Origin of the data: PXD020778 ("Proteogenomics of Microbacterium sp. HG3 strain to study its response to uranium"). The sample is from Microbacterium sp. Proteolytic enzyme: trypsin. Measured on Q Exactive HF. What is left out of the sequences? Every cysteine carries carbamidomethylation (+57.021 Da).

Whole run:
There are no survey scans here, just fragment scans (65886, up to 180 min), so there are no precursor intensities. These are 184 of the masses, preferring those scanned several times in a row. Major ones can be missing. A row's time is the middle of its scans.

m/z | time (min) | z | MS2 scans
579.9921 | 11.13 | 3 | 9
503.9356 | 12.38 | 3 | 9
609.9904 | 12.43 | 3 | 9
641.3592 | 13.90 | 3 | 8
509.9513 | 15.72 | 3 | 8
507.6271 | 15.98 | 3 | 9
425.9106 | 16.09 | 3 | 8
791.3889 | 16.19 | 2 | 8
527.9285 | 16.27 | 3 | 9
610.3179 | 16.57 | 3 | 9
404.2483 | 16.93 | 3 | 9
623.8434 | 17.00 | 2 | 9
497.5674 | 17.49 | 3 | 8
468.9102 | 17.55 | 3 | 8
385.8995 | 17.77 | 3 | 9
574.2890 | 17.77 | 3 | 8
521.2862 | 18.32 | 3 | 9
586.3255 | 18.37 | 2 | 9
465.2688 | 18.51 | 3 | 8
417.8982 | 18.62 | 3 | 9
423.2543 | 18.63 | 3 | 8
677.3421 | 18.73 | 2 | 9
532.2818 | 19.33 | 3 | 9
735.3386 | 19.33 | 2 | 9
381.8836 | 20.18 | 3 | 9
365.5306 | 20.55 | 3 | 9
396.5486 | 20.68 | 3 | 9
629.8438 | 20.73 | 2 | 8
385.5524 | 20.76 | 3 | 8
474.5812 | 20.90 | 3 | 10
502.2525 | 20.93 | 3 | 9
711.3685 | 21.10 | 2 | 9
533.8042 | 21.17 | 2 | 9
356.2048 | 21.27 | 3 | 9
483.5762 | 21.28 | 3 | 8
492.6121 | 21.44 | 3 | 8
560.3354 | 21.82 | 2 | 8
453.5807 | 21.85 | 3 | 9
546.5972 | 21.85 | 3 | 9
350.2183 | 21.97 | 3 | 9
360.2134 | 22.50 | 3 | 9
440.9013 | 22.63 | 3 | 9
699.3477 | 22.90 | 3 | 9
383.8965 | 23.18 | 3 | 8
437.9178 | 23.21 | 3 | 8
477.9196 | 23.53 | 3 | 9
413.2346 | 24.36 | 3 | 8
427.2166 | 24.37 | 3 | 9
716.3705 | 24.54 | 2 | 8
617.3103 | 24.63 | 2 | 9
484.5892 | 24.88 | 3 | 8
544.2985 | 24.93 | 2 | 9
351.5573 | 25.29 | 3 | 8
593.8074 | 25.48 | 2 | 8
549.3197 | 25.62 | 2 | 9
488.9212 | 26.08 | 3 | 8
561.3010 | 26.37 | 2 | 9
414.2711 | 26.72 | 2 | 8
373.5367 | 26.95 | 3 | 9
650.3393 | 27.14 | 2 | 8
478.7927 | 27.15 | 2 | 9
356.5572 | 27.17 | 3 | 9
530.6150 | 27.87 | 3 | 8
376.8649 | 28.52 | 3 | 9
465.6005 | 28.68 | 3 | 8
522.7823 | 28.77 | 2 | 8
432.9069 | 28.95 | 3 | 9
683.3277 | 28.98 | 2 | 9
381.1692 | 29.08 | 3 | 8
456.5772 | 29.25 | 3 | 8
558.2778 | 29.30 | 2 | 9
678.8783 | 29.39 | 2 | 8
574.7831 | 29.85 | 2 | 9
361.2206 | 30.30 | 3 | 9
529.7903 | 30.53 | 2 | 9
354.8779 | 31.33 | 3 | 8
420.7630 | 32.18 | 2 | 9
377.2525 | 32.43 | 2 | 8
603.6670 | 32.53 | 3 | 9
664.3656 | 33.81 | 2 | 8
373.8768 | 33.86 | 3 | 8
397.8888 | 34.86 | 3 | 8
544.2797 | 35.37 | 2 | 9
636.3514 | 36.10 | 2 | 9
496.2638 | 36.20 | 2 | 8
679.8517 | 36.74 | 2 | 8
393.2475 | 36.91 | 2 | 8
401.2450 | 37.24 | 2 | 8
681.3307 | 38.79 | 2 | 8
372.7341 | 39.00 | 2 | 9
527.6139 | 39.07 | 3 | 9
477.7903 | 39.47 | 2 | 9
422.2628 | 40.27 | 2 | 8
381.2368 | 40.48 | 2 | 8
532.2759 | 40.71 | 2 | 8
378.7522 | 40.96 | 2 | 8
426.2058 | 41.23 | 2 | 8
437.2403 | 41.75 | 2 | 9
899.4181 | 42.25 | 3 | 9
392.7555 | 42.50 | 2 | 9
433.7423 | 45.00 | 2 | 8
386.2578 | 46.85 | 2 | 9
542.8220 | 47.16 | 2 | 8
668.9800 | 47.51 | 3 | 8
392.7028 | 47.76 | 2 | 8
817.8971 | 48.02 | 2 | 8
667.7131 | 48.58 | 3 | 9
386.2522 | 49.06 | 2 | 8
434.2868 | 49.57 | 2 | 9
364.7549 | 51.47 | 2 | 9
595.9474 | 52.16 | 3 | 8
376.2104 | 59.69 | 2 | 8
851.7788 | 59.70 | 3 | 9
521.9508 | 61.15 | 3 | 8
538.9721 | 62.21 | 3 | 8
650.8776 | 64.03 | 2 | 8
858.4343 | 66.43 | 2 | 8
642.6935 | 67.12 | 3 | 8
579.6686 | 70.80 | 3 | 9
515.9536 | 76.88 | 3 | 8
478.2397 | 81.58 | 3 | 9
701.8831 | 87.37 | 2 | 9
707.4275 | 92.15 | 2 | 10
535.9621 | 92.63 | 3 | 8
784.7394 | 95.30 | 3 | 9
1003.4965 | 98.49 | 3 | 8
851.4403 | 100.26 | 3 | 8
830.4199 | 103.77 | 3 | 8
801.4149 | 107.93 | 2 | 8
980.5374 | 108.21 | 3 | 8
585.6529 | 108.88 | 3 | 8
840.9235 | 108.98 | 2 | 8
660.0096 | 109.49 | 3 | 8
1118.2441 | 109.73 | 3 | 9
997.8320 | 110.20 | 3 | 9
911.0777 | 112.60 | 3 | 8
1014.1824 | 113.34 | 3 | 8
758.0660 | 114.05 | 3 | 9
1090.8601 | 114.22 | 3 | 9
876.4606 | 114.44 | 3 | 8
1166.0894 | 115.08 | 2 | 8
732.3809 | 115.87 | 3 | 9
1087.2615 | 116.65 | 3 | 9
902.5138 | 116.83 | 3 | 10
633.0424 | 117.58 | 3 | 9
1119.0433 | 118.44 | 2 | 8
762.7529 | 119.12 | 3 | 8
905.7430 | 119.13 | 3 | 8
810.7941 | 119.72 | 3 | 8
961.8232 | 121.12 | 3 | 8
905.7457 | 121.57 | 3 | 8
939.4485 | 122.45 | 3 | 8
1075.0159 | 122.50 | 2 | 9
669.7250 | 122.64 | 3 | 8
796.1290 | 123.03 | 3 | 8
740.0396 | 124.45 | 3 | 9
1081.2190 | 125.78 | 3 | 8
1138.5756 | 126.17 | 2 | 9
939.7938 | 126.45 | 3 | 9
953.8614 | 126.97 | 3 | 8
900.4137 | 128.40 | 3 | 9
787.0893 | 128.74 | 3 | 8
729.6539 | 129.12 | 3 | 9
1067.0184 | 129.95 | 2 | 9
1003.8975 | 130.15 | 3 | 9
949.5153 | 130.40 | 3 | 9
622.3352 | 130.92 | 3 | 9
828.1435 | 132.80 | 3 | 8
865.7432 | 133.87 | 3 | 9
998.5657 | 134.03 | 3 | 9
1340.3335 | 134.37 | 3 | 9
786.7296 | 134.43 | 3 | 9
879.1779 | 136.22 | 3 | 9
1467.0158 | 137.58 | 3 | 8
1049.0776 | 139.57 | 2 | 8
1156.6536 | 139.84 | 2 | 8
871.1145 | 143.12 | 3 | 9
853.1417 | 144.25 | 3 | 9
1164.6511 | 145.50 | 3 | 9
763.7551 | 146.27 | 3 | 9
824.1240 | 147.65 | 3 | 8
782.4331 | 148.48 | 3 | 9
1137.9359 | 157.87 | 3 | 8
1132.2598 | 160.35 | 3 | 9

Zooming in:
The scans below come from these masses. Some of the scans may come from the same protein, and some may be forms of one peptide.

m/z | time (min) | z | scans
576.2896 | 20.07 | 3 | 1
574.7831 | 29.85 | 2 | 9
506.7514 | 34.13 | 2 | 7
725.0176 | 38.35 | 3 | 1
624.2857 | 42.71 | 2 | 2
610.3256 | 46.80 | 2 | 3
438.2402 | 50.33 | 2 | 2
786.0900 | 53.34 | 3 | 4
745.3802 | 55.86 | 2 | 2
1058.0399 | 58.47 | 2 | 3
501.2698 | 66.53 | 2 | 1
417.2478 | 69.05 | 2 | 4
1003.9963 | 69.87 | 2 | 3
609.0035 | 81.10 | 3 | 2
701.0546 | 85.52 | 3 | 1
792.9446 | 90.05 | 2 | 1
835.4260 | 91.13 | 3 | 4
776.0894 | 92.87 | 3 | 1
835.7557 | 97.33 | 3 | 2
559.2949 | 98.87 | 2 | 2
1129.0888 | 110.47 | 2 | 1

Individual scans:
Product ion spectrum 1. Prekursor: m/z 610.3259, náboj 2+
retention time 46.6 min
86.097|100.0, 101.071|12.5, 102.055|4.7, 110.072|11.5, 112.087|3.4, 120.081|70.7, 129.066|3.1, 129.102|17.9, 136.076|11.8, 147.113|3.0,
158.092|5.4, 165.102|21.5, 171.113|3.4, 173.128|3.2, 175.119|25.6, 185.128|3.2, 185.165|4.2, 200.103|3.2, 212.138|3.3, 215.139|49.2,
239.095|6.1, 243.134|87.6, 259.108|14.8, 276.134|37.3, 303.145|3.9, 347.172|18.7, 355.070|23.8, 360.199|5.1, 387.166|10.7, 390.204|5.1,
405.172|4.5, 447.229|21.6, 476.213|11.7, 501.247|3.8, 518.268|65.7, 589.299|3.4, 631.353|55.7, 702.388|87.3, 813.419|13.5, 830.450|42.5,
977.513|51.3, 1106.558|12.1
Suggested sequence: IEFQAIASANR (0.99)
Source protein: Glutamate ABC transporter substrate-binding protein (NMQ05_06635, A0ACD4BA15, Microbacterium maritypicum)
Fragment assignments: 86.097 imm(L/I), 243.134 b2, 702.388 b6, 120.081 imm(F), 518.268 b4, 631.353 y6, 977.513 y9, 215.139 a2, 830.450 y8, 276.134 internal FQ, 175.119 y1, 447.229 y4, 347.172 internal FQA, 813.419 y8-NH3, 101.071 imm(Q), 1106.558 y10, 476.213 internal EFQA, 158.092 y1-NH3, 360.199 y3, 390.204 b3, 102.055 imm(E), 501.247 y5-NH3, 112.087 imm(R-NH3), 589.299 b5, 185.128 internal AI, 200.103 internal QA

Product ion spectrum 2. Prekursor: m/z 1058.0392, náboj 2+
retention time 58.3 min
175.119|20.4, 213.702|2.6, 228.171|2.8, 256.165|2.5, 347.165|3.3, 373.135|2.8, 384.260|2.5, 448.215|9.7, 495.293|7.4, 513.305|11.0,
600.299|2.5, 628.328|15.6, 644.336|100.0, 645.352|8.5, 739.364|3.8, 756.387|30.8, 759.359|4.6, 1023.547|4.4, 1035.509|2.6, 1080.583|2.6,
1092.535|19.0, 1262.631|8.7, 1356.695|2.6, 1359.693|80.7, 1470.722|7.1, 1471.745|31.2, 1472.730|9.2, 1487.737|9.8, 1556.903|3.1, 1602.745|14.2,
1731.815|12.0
Suggested sequence: VGVKEDQPGLGYLDPVTGDR (0.99)
Source protein: Glutamate ABC transporter substrate-binding protein (NMQ05_06635, A0ACD4BA15, Microbacterium maritypicum)
Fragment assignments: 644.336 y6, 1359.693 y13, 1471.745 b14, 756.387 b7, 175.119 y1, 1092.535 y10, 628.328 b6, 1602.745 y15, 1731.815 y16, 513.305 b5, 1487.737 y14, 448.215 y4, 1262.631 y12, 495.293 b5-H2O, 1470.722 y14-NH3, 759.359 y7, 1023.547 b10, 739.364 b7-NH3, 347.165 y3, 373.135 internal EDQ, 228.171 a3, 1035.509 y9, 1356.695 b13, 1080.583 b11, 256.165 b3, 384.260 b4

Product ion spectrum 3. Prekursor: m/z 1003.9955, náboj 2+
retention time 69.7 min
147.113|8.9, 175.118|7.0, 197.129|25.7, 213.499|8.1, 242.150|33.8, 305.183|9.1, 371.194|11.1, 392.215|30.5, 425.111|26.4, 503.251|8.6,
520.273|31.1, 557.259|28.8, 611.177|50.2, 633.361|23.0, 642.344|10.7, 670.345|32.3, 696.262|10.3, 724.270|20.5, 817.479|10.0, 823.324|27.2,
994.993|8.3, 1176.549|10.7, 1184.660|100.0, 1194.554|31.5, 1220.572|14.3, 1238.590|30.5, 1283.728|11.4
Suggested sequence: no reliable match

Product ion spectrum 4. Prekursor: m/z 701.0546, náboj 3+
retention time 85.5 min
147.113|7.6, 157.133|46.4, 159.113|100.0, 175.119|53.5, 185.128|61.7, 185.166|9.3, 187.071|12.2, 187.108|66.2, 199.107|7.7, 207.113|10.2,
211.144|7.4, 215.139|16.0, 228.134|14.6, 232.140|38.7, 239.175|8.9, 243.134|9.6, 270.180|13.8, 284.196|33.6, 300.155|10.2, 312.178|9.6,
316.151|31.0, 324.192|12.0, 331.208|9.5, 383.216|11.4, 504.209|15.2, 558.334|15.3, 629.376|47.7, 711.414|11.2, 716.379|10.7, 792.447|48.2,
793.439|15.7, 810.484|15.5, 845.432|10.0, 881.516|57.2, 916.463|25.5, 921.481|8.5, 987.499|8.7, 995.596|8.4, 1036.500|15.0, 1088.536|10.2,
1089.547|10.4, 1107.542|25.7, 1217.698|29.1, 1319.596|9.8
Suggested sequence: IALRQEVALADEYANLVGR (0.99)
Fragment assignments: 185.128 b2, 881.516 b8, 175.119 y1, 792.447 y7, 629.376 y6, 157.133 a2, 232.140 y2, 284.196 internal VAL, 1107.542 y10, 810.484 b7, 558.334 y5, 1036.500 y9, 228.134 internal NL, 270.180 internal LVG, 187.071 internal AD, 711.414 b6, 1089.547 y10-H2O, 300.155 internal EVA, 331.208 y3, 921.481 y8

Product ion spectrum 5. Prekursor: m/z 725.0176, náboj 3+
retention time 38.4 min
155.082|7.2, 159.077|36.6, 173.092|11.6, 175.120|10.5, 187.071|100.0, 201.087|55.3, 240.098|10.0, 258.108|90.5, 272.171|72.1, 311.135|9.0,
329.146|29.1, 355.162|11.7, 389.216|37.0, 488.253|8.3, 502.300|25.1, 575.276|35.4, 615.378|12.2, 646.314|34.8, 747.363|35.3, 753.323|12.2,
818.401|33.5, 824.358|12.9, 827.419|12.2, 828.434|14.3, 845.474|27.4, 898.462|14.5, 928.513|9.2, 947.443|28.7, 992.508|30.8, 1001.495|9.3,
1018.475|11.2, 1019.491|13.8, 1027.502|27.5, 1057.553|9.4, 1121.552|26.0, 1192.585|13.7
Suggested sequence: LERDIAEAEQAEATASSEPR (0.99)
Fragment assignments: 272.171 y2, 575.276 y5, 747.363 y7, 646.314 y6, 818.401 y8, 329.146 internal AEQ, 947.443 y9, 1027.502 b9, 898.462 b8, 827.419 b7, 1018.475 y10, 175.120 y1, 311.135 internal AEQ-H2O, 488.253 y4

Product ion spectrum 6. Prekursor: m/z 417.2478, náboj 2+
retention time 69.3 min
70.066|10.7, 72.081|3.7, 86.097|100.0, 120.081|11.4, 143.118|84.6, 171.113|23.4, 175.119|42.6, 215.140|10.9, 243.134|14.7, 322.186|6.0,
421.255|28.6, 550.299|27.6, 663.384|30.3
Suggested sequence: GLLEVFR (0.99)
Fragment assignments: 86.097 imm(L/I), 143.118 a2, 175.119 y1, 663.384 y5, 421.255 y3, 550.299 y4, 171.113 b2, 243.134 internal LE, 120.081 imm(F), 215.140 internal LE-CO, 322.186 y2, 72.081 imm(V)

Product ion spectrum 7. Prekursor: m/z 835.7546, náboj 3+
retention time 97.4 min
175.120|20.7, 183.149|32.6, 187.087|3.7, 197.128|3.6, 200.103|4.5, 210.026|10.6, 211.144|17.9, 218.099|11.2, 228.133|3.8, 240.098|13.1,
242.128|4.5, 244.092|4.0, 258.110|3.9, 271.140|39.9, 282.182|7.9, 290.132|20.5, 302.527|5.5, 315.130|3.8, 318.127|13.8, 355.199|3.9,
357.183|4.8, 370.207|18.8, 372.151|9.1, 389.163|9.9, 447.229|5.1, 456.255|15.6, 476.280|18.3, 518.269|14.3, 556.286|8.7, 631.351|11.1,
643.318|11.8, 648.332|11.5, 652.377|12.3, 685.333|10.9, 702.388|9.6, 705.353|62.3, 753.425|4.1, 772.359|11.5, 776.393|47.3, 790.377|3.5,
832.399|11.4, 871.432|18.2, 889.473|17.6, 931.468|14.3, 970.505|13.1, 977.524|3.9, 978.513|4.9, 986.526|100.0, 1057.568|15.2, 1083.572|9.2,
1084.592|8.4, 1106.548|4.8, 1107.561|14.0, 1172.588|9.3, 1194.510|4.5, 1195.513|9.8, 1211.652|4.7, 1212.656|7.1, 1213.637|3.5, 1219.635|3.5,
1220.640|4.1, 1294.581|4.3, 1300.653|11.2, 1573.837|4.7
Suggested sequence: WMAASLGVDPEKIEFQAIASANR selected as M+1 (0.60); or WMAASLGVDPEKIEFQ[Deamidated]AIASANR (0.25)
Source protein: Glutamate ABC transporter substrate-binding protein (NMQ05_06635, A0ACD4BA15, Microbacterium maritypicum)
Fragment assignments, taking the likeliest candidate: 175.120 y1, 290.132 a2, 518.269 y5, 1107.561 y10 M+1, 318.127 b2, 970.505 y18-H2O++, 643.318 b12++, 631.351 y6, 389.163 b3, 702.388 y7, 447.229 y4, 1106.548 y10, 1573.837 y14, 1220.640 y11 M+1, 977.524 y9, 1219.635 y11

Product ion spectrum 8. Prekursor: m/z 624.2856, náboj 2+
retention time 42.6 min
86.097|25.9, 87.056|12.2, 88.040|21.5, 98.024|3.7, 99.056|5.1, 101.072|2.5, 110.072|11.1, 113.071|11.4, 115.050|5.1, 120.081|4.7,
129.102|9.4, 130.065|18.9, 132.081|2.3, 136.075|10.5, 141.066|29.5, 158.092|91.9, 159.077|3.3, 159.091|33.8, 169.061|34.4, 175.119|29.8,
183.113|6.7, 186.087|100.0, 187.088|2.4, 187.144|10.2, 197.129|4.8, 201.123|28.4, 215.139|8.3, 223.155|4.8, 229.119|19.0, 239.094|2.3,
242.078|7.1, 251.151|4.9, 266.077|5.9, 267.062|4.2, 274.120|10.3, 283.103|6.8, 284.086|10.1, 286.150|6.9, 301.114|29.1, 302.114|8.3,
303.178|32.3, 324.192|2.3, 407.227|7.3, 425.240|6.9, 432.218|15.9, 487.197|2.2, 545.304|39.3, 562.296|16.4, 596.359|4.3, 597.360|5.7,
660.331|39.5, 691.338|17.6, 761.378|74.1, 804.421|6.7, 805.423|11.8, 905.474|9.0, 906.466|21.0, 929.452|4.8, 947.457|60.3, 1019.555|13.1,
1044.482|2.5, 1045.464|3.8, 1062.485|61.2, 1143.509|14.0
Suggested sequence: NADWTDIEQR (0.99)
Fragment assignments: 186.087 b2, 158.092 a2, 761.378 y6, 1062.485 y8, 947.457 y7, 660.331 y5, 545.304 y4, 169.061 b2-NH3, 159.091 imm(W), 303.178 y2, 175.119 y1, 301.114 b3, 201.123 internal DI-CO, 86.097 imm(L/I), 88.040 imm(D), 229.119 internal DI, 432.218 y3, 87.056 a1, 274.120 internal DW-CO, 284.086 b3-NH3, 302.114 internal DW, 286.150 y2-NH3, 283.103 b3-H2O, 929.452 y7-H2O, 1045.464 y8-NH3, 101.072 imm(Q), 1044.482 y8-H2O, 487.197 b4

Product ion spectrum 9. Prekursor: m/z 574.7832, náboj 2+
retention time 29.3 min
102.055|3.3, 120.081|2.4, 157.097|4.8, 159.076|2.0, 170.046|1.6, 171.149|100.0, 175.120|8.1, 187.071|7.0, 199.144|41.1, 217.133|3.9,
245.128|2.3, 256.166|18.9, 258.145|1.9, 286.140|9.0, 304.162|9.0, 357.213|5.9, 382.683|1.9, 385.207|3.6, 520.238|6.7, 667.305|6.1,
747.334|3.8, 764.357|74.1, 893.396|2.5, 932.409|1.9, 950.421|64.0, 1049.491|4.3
Suggested sequence: VVGEPFSEER (0.99)
Source protein: Glutamate ABC transporter substrate-binding protein (NMQ05_06635, A0ACD4BA15, Microbacterium maritypicum)
Fragment assignments: 171.149 a2, 764.357 y6, 950.421 y8, 199.144 b2, 256.166 b3, 286.140 internal VGE, 304.162 y2, 175.120 y1, 187.071 internal GE, 520.238 y4, 667.305 y5, 357.213 a4, 157.097 internal VG, 1049.491 y9, 217.133 internal PF-CO, 747.334 y6-NH3, 385.207 b4, 102.055 imm(E), 893.396 y7, 120.081 imm(F), 245.128 internal PF, 159.076 internal GE-CO, 932.409 y8-H2O, 382.683 y6++

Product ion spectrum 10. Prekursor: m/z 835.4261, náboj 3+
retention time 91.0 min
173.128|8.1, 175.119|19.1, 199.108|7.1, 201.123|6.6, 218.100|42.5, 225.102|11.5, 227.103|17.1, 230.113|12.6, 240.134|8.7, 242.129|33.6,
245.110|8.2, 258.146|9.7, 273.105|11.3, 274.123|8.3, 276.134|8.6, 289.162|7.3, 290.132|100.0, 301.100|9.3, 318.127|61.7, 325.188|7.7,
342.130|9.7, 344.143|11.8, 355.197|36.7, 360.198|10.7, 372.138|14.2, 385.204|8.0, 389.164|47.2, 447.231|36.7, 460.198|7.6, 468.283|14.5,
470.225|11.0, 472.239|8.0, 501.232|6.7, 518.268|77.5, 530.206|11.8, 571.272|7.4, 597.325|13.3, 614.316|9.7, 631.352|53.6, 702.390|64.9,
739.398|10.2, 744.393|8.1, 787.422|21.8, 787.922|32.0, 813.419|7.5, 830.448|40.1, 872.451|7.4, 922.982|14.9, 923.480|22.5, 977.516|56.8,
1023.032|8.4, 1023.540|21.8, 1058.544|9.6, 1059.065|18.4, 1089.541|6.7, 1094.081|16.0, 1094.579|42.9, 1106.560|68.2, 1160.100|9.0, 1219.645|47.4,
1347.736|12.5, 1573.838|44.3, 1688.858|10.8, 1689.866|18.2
Compared with scan 1, the neutral mass is about 1284.62 Da heavier. Shared peaks include that scan's y1, y3, y4, y6, y8, y9 and y10.
Suggested sequence: WMAASLGVDPEKIEFQAIASANR (0.99)
Source protein: Glutamate ABC transporter substrate-binding protein (NMQ05_06635, A0ACD4BA15, Microbacterium maritypicum)
Fragment assignments: 290.132 a2, 518.268 y5, 1106.560 y10, 702.390 y7, 318.127 b2, 977.516 y9, 631.352 y6, 1219.645 y11, 389.164 b3, 1573.838 y14, 830.448 y8, 355.197 internal PEK, 447.231 y4, 787.922 y14++ M+1, 923.480 y17++ M+1, 787.422 y14++, 175.119 y1, 1689.866 y15 M+1, 227.103 internal PE, 1094.081 y21++, 922.982 y17++, 468.283 internal PEKI, 597.325 internal PEKIE, 230.113 internal AAS, 1347.736 y12, 470.225 internal DPEK, 1688.858 y15, 360.198 y3, 342.130 internal DPE, 258.146 internal EK, 240.134 internal EK-H2O, 276.134 internal FQ, 1023.032 y19++, 274.123 internal MAA, 173.128 internal SL-CO, 744.393 internal PEKIEF, 460.198 b4, 813.419 y8-NH3, 289.162 y2, 199.108 internal PE-CO, 1089.541 y10-NH3, 201.123 internal SL

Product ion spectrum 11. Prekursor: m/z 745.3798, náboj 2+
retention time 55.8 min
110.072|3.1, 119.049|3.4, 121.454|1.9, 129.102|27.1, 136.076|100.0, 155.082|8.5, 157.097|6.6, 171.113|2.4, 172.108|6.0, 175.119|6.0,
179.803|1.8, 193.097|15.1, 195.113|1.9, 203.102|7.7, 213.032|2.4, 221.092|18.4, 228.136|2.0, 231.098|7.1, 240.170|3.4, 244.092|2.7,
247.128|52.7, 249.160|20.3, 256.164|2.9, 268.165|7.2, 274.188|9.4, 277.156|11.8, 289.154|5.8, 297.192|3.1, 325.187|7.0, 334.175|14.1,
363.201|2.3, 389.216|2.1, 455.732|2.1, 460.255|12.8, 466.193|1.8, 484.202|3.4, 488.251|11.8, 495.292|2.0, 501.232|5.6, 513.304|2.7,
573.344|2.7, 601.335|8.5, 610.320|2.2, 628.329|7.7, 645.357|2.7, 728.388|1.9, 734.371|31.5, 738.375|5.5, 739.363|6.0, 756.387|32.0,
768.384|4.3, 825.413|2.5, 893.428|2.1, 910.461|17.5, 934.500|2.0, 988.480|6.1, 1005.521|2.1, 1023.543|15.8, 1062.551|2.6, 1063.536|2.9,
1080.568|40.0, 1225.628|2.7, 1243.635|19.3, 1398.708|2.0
Against scan 2, this peptide measures about 625.32 Da lighter. The peaks in common include that scan's b3, b5, b6, b7, b10 and b11. Moved by the same mass: scan 2's y13 to 734.371 (y7 here).
Suggested sequence: VGVKEDQPGLGYLD (0.99)
Source protein: Glutamate ABC transporter substrate-binding protein (NMQ05_06635, A0ACD4BA15, Microbacterium maritypicum)
Fragment assignments: 136.076 imm(Y), 247.128 y2, 1080.568 b11, 756.387 b7, 734.371 y7, 129.102 a2, 249.160 internal YL-CO, 1243.635 b12, 221.092 internal GY, 910.461 b9, 1023.543 b10, 193.097 internal GY-CO, 334.175 internal LGY, 277.156 internal YL, 488.251 internal PGLGY, 155.082 internal PG, 601.335 internal PGLGYL, 628.329 b6, 268.165 internal PGL, 325.187 internal PGLG, 157.097 b2, 739.363 b7-NH3, 501.232 internal KEDQ, 738.375 b7-H2O, 256.164 b3, 1063.536 b11-NH3, 244.092 internal DQ, 513.304 b5, 1225.628 b12-H2O, 1062.551 b11-H2O, 171.113 internal GL, 610.320 b6-H2O, 893.428 b9-NH3, 455.732 b9++, 228.136 internal GLG, 495.292 b5-H2O, 728.388 a7

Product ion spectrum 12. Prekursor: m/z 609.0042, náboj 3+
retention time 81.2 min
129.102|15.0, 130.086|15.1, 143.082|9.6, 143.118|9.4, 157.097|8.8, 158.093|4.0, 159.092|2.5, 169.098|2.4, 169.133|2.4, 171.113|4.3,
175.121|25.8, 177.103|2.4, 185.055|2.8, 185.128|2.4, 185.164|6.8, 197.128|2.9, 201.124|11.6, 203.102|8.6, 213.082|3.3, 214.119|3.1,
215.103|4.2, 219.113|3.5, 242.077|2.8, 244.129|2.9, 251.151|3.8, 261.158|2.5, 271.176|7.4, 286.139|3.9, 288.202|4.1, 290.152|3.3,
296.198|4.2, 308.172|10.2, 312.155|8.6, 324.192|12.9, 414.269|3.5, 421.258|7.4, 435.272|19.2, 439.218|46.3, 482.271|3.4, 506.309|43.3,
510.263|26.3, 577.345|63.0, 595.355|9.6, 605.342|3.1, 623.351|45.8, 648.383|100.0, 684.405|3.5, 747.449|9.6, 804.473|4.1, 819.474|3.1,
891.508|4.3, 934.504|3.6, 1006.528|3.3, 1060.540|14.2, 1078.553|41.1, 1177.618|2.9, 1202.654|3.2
Suggested sequence: TTGLHIPVDSGVAAAFLR (0.99)
Source protein: Short-chain dehydrogenase (RSA3_08345, A0A147F878, Microbacterium testaceum)
Fragment assignments: 648.383 y6, 577.345 y5, 623.351 b6, 506.309 y4, 1078.553 b11, 510.263 b5, 175.121 y1, 435.272 y3, 129.102 internal GV-CO, 1060.540 b11-H2O, 308.172 internal GLH, 595.355 a6, 143.082 internal AA, 747.449 y7, 143.118 internal GL-CO, 157.097 internal GV, 312.155 internal PVD, 203.102 b2, 271.176 y2-NH3, 421.258 internal GLHI, 171.113 internal GL, 891.508 y9, 215.103 internal VD, 804.473 y8, 288.202 y2, 158.093 y1-NH3, 251.151 internal LH, 934.504 b9, 219.113 internal AF, 482.271 a5, 1006.528 y10, 290.152 internal AAF, 1202.654 y12, 214.119 internal AAA, 819.474 b8, 605.342 b6-H2O, 197.128 internal PV, 244.129 internal SGV, 1177.618 b12, 261.158 internal FL, 169.133 internal PV-CO

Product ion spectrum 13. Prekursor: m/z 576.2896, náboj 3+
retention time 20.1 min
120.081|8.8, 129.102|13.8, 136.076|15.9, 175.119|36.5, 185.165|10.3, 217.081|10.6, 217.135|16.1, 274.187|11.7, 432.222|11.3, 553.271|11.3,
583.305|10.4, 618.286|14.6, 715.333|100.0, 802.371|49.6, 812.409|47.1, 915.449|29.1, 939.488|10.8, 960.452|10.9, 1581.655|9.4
Suggested sequence: PRTPMTQLSPADQER (0.99)
Fragment assignments: 715.333 y6, 802.371 y7, 812.409 b7, 175.119 y1, 915.449 y8, 618.286 y5, 432.222 y3, 583.305 b5

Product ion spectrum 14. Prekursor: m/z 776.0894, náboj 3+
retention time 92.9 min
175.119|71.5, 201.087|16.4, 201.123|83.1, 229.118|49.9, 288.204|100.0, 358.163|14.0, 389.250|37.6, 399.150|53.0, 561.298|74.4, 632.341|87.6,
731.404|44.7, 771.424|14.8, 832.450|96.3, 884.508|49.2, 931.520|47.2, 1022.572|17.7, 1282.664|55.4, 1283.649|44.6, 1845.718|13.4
Suggested sequence: LDTLKAELPDADIVTVAGDLTR (0.99)
Fragment assignments: 832.450 y8, 632.341 y6, 201.123 a2, 561.298 y5, 175.119 y1, 1282.664 b12, 399.150 internal PDAD, 229.118 b2, 884.508 b8, 931.520 y9, 731.404 y7, 389.250 y3, 201.087 internal AE, 771.424 b7

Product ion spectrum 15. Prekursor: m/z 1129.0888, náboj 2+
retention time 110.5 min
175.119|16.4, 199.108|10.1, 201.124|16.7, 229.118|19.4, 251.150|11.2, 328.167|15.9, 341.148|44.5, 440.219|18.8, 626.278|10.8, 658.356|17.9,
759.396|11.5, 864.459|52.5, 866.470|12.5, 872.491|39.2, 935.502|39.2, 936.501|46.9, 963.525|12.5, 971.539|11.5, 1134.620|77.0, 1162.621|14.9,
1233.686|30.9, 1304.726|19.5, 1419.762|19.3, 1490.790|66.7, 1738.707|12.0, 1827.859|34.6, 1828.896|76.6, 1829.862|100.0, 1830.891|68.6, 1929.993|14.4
Suggested sequence: EVVPENVADAVYVLTGPELSR (0.99)
Source protein: Short-chain dehydrogenase (RSA3_08345, A0A147F878, Microbacterium testaceum)
Fragment assignments: 1134.620 y10, 1490.790 y14, 341.148 internal PEN, 872.491 y8, 1233.686 y11, 1304.726 y12, 229.118 b2, 1419.762 y13, 658.356 y6, 201.124 a2, 175.119 y1, 1929.993 y18, 759.396 y7, 971.539 y9, 626.278 internal PENVAD

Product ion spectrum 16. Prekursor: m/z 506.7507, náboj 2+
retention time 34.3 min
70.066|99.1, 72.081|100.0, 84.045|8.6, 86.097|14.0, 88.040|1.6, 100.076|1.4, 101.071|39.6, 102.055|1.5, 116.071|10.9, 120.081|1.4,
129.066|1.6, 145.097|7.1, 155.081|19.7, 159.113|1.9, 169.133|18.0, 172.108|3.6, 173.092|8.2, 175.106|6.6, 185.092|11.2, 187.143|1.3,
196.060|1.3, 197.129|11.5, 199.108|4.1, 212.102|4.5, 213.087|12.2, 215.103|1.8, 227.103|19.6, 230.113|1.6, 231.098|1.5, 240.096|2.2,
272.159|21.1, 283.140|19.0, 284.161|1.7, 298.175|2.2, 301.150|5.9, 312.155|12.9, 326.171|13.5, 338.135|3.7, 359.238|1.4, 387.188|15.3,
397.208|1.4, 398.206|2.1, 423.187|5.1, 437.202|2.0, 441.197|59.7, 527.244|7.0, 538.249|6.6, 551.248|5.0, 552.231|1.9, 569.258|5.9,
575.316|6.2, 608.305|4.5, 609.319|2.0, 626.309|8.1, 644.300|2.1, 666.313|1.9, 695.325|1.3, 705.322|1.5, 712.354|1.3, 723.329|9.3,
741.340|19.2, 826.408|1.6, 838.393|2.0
Suggested sequence: ATQPEVDPVG (0.99)
Source protein: Glutamate ABC transporter substrate-binding protein (NMQ05_06635, A0ACD4BA15, Microbacterium maritypicum)
Fragment assignments: 72.081 imm(V), 70.066 imm(P), 441.197 internal PEVD, 101.071 imm(Q), 272.159 y3, 155.081 b2-H2O, 227.103 internal PE, 741.340 b7, 283.140 b3-H2O, 169.133 internal PV-CO, 387.188 y4, 326.171 internal PEV, 312.155 internal VDP, 213.087 internal DP, 197.129 internal PV, 185.092 internal DP-CO, 723.329 b7-H2O, 84.045 imm(E-H2O), 173.092 b2, 626.309 b6, 145.097 a2, 527.244 b5, 538.249 internal PEVDP, 175.106 y2, 301.150 b3, 212.102 internal TQ-H2O, 608.305 b6-H2O, 199.108 internal PE-CO, 398.206 b4, 838.393 b8, 215.103 internal VD, 88.040 imm(D), 230.113 internal TQ, 102.055 imm(E), 712.354 y7

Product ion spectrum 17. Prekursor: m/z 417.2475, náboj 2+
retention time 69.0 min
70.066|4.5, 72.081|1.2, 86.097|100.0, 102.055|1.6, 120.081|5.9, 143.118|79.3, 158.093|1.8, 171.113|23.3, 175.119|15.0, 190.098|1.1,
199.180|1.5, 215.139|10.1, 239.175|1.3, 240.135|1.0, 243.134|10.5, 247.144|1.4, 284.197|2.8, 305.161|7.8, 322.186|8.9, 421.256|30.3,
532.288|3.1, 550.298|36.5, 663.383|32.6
Same precursor as scan 6 and at about the same time. Recurring here: that scan's b2, y1, y2, y3, y4 and y5.
Suggested sequence: GLLEVFR (0.99)
Fragment assignments: 86.097 imm(L/I), 143.118 a2, 550.298 y4, 663.383 y5, 421.256 y3, 171.113 b2, 175.119 y1, 243.134 internal LE, 215.139 internal LE-CO, 322.186 y2, 305.161 y2-NH3, 120.081 imm(F), 532.288 y4-H2O, 284.197 b3, 158.093 y1-NH3, 102.055 imm(E), 247.144 internal VF, 72.081 imm(V)

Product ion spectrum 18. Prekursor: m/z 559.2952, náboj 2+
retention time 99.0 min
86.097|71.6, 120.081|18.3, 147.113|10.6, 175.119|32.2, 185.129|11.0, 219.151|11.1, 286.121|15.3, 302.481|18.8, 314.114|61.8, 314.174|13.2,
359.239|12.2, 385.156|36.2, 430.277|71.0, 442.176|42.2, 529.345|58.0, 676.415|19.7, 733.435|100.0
Suggested sequence: [Gln->pyro-Glu]-QMAAGFVAALR (0.99)
Source protein: Hydantoinase/oxoprolinase family protein (F6W70_11220, A0AAD3X1Y2, Microbacterium maritypicum)
Fragment assignments: 733.435 y7, 86.097 imm(L/I), 430.277 y4, 314.114 b3, 529.345 y5, 442.176 b5, 385.156 b4, 175.119 y1, 676.415 y6, 120.081 imm(F), 286.121 a3, 359.239 y3, 185.129 internal AL

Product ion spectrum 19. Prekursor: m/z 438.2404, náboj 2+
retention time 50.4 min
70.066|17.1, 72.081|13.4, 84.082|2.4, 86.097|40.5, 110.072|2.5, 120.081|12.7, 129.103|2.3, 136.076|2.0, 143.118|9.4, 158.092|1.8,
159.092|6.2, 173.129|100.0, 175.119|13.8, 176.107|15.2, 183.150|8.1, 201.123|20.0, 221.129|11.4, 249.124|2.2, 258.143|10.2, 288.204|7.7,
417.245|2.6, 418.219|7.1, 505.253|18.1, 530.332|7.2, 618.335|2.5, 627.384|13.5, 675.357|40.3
Suggested sequence: SLGLSGWR (0.99)
Source protein: Phospho-N-acetylmuramoyl-pentapeptide-transferase (mraY, A0A4Y3QJG6, Microbacterium testaceum)
Fragment assignments: 173.129 a2, 86.097 imm(L/I), 675.357 y6, 201.123 b2, 505.253 y4, 175.119 y1, 258.143 b3, 418.219 y3, 159.092 imm(W), 618.335 y5, 158.092 y1-NH3

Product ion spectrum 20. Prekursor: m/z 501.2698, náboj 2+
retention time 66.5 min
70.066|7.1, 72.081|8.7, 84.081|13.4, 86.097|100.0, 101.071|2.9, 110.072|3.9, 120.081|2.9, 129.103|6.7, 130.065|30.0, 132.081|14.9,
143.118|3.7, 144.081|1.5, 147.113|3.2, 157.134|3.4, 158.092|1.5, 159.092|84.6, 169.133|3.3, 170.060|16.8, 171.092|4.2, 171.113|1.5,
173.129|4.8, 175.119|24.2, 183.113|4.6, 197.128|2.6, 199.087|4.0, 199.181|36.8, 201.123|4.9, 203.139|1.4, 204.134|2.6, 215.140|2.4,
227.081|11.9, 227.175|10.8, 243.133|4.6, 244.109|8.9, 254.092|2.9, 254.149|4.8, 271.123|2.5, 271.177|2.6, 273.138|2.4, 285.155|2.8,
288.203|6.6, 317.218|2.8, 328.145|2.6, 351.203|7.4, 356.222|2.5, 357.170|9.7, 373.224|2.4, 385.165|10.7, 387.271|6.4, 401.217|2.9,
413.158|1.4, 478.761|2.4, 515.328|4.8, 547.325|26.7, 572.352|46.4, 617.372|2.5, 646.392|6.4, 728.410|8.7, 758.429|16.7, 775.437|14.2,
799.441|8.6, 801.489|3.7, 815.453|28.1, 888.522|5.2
Suggested sequence: WGWGQVIR (0.99)
Source protein: Phospho-N-acetylmuramoyl-pentapeptide-transferase (mraY, A0A4Y3QJG6, Microbacterium testaceum)
Fragment assignments: 86.097 imm(L/I), 159.092 imm(W), 572.352 y5, 815.453 y7, 175.119 y1, 758.429 y6, 244.109 b2, 72.081 imm(V), 288.203 y2, 387.271 y3, 515.328 y4, 101.071 imm(Q), 285.155 internal GQV, 271.177 y2-NH3, 158.092 y1-NH3
Probable second peptide in the scan: LLEVPVGFK [z=2] - 147.113 y1, 227.175 b2, 351.203 y3, 547.325 y5, 646.392 y6, 775.437 y7, 888.522 y8

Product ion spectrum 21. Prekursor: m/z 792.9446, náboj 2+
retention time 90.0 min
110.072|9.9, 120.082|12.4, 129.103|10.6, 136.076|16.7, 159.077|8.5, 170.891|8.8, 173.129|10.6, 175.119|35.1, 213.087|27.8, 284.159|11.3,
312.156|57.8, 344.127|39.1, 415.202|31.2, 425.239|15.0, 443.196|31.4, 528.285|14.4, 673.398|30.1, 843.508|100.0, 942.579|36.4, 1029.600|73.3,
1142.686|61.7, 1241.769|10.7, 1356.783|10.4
Suggested sequence: MPDVLSVGLGGGTIIR (0.99)
Source protein: Hydantoinase/oxoprolinase family protein (F6W70_11220, A0AAD3X1Y2, Microbacterium maritypicum)
Fragment assignments: 843.508 y9, 1029.600 y11, 1142.686 y12, 312.156 internal PDV, 344.127 b3, 942.579 y10, 175.119 y1, 443.196 b4, 415.202 a4, 673.398 y7, 213.087 internal PD, 425.239 internal PDVL, 1241.769 y13, 1356.783 y14, 159.077 internal GT

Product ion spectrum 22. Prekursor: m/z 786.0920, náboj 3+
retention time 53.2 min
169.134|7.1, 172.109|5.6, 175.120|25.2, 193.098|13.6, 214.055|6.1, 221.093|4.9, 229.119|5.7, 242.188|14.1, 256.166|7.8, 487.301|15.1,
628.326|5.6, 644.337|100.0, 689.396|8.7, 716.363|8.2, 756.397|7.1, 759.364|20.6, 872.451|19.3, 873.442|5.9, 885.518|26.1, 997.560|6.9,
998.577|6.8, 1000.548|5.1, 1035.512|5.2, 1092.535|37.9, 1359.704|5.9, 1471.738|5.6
Compared with scan 2, this peptide measures about 241.19 Da heavier. Recurring here: that scan's y1, y6, y7, y9, y10 and y13. Moved by the same mass: that scan's b7 to 997.560 (b9 here).
Suggested sequence: IKVGVKEDQPGLGYLDPVTGDR (0.90)
Source protein: Glutamate ABC transporter substrate-binding protein (NMQ05_06635, A0ACD4BA15, Microbacterium maritypicum)
Fragment assignments: 644.337 y6, 1092.535 y10, 175.120 y1, 759.364 y7, 872.451 y8, 242.188 b2, 193.098 internal GY-CO, 256.166 internal VGV, 997.560 b9, 1359.704 y13, 229.119 internal LD, 1035.512 y9, 221.093 internal GY

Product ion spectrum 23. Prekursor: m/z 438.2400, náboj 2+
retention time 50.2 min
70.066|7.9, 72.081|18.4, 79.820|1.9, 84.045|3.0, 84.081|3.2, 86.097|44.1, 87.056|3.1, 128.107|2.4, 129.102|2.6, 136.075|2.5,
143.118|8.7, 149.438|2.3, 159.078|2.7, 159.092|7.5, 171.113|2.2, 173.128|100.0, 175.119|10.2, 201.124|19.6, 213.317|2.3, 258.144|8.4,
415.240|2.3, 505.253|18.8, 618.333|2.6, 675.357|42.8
Same precursor as scan 19 and at about the same time. The peaks in common include scan 19's b2, b3, y1, y4, y5 and y6.
Suggested sequence: SLGLSGWR (0.98)
Source protein: Phospho-N-acetylmuramoyl-pentapeptide-transferase (mraY, A0A4Y3QJG6, Microbacterium testaceum)
Fragment assignments: 173.128 a2, 86.097 imm(L/I), 675.357 y6, 201.124 b2, 505.253 y4, 175.119 y1, 143.118 internal LG-CO, 258.144 b3, 159.092 imm(W), 618.333 y5, 171.113 internal LG

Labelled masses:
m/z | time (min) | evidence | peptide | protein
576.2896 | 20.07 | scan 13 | PRTPMTQLSPADQER | -
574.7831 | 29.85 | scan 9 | VVGEPFSEER | Glutamate ABC transporter substrate-binding protein (A0ACD4BA15)
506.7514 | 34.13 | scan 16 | ATQPEVDPVG | Glutamate ABC transporter substrate-binding protein (A0ACD4BA15)
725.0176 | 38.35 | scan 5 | LERDIAEAEQAEATASSEPR | -
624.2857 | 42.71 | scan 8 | NADWTDIEQR | -
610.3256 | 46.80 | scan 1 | IEFQAIASANR | Glutamate ABC transporter substrate-binding protein (A0ACD4BA15)
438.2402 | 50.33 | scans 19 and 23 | SLGLSGWR | mraY
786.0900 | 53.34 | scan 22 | IKVGVKEDQPGLGYLDPVTGDR | Glutamate ABC transporter substrate-binding protein (A0ACD4BA15)
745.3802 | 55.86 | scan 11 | VGVKEDQPGLGYLD | Glutamate ABC transporter substrate-binding protein (A0ACD4BA15)
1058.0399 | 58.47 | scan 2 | VGVKEDQPGLGYLDPVTGDR | Glutamate ABC transporter substrate-binding protein (A0ACD4BA15)
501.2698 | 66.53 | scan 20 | WGWGQVIR | mraY
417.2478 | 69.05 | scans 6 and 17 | GLLEVFR | -
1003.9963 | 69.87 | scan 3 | unassigned | -
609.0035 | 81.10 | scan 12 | TTGLHIPVDSGVAAAFLR | Short-chain dehydrogenase (A0A147F878)
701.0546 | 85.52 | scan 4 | IALRQEVALADEYANLVGR | -
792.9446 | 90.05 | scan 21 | MPDVLSVGLGGGTIIR | Hydantoinase/oxoprolinase family protein (A0AAD3X1Y2)
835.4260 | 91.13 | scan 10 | WMAASLGVDPEKIEFQAIASANR | Glutamate ABC transporter substrate-binding protein (A0ACD4BA15)
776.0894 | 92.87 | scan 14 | LDTLKAELPDADIVTVAGDLTR | -
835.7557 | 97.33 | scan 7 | WMAASLGVDPEKIEFQAIASANR selected as M+1 (uncertain) | Glutamate ABC transporter substrate-binding protein (A0ACD4BA15)
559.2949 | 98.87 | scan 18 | [Gln->pyro-Glu]-QMAAGFVAALR | Hydantoinase/oxoprolinase family protein (A0AAD3X1Y2)
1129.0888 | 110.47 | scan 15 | EVVPENVADAVYVLTGPELSR | Short-chain dehydrogenase (A0A147F878)

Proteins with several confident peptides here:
- Scans 1, 2, 7, 9, 10, 11, 16 and 22: 7 peptides of Glutamate ABC transporter substrate-binding protein (NMQ05_06635, A0ACD4BA15, Microbacterium maritypicum). These scans cover residues 71-92, 102-124, 245-254 and 296-305 of its 305 residues.
- Scans 12 and 15: 2 peptides of Short-chain dehydrogenase (RSA3_08345, A0A147F878, Microbacterium testaceum). These scans cover residues 640-678 of its 678 residues.
- Scans 18 and 21: 2 peptides of Hydantoinase/oxoprolinase family protein (F6W70_11220, A0AAD3X1Y2, Microbacterium maritypicum). These scans cover residues 210-220 and 309-324 of its 516 residues.
- Scans 19, 20 and 23: 2 peptides of Phospho-N-acetylmuramoyl-pentapeptide-transferase (mraY, A0A4Y3QJG6, Microbacterium testaceum). These scans cover residues 29-36 and 110-117 of its 368 residues.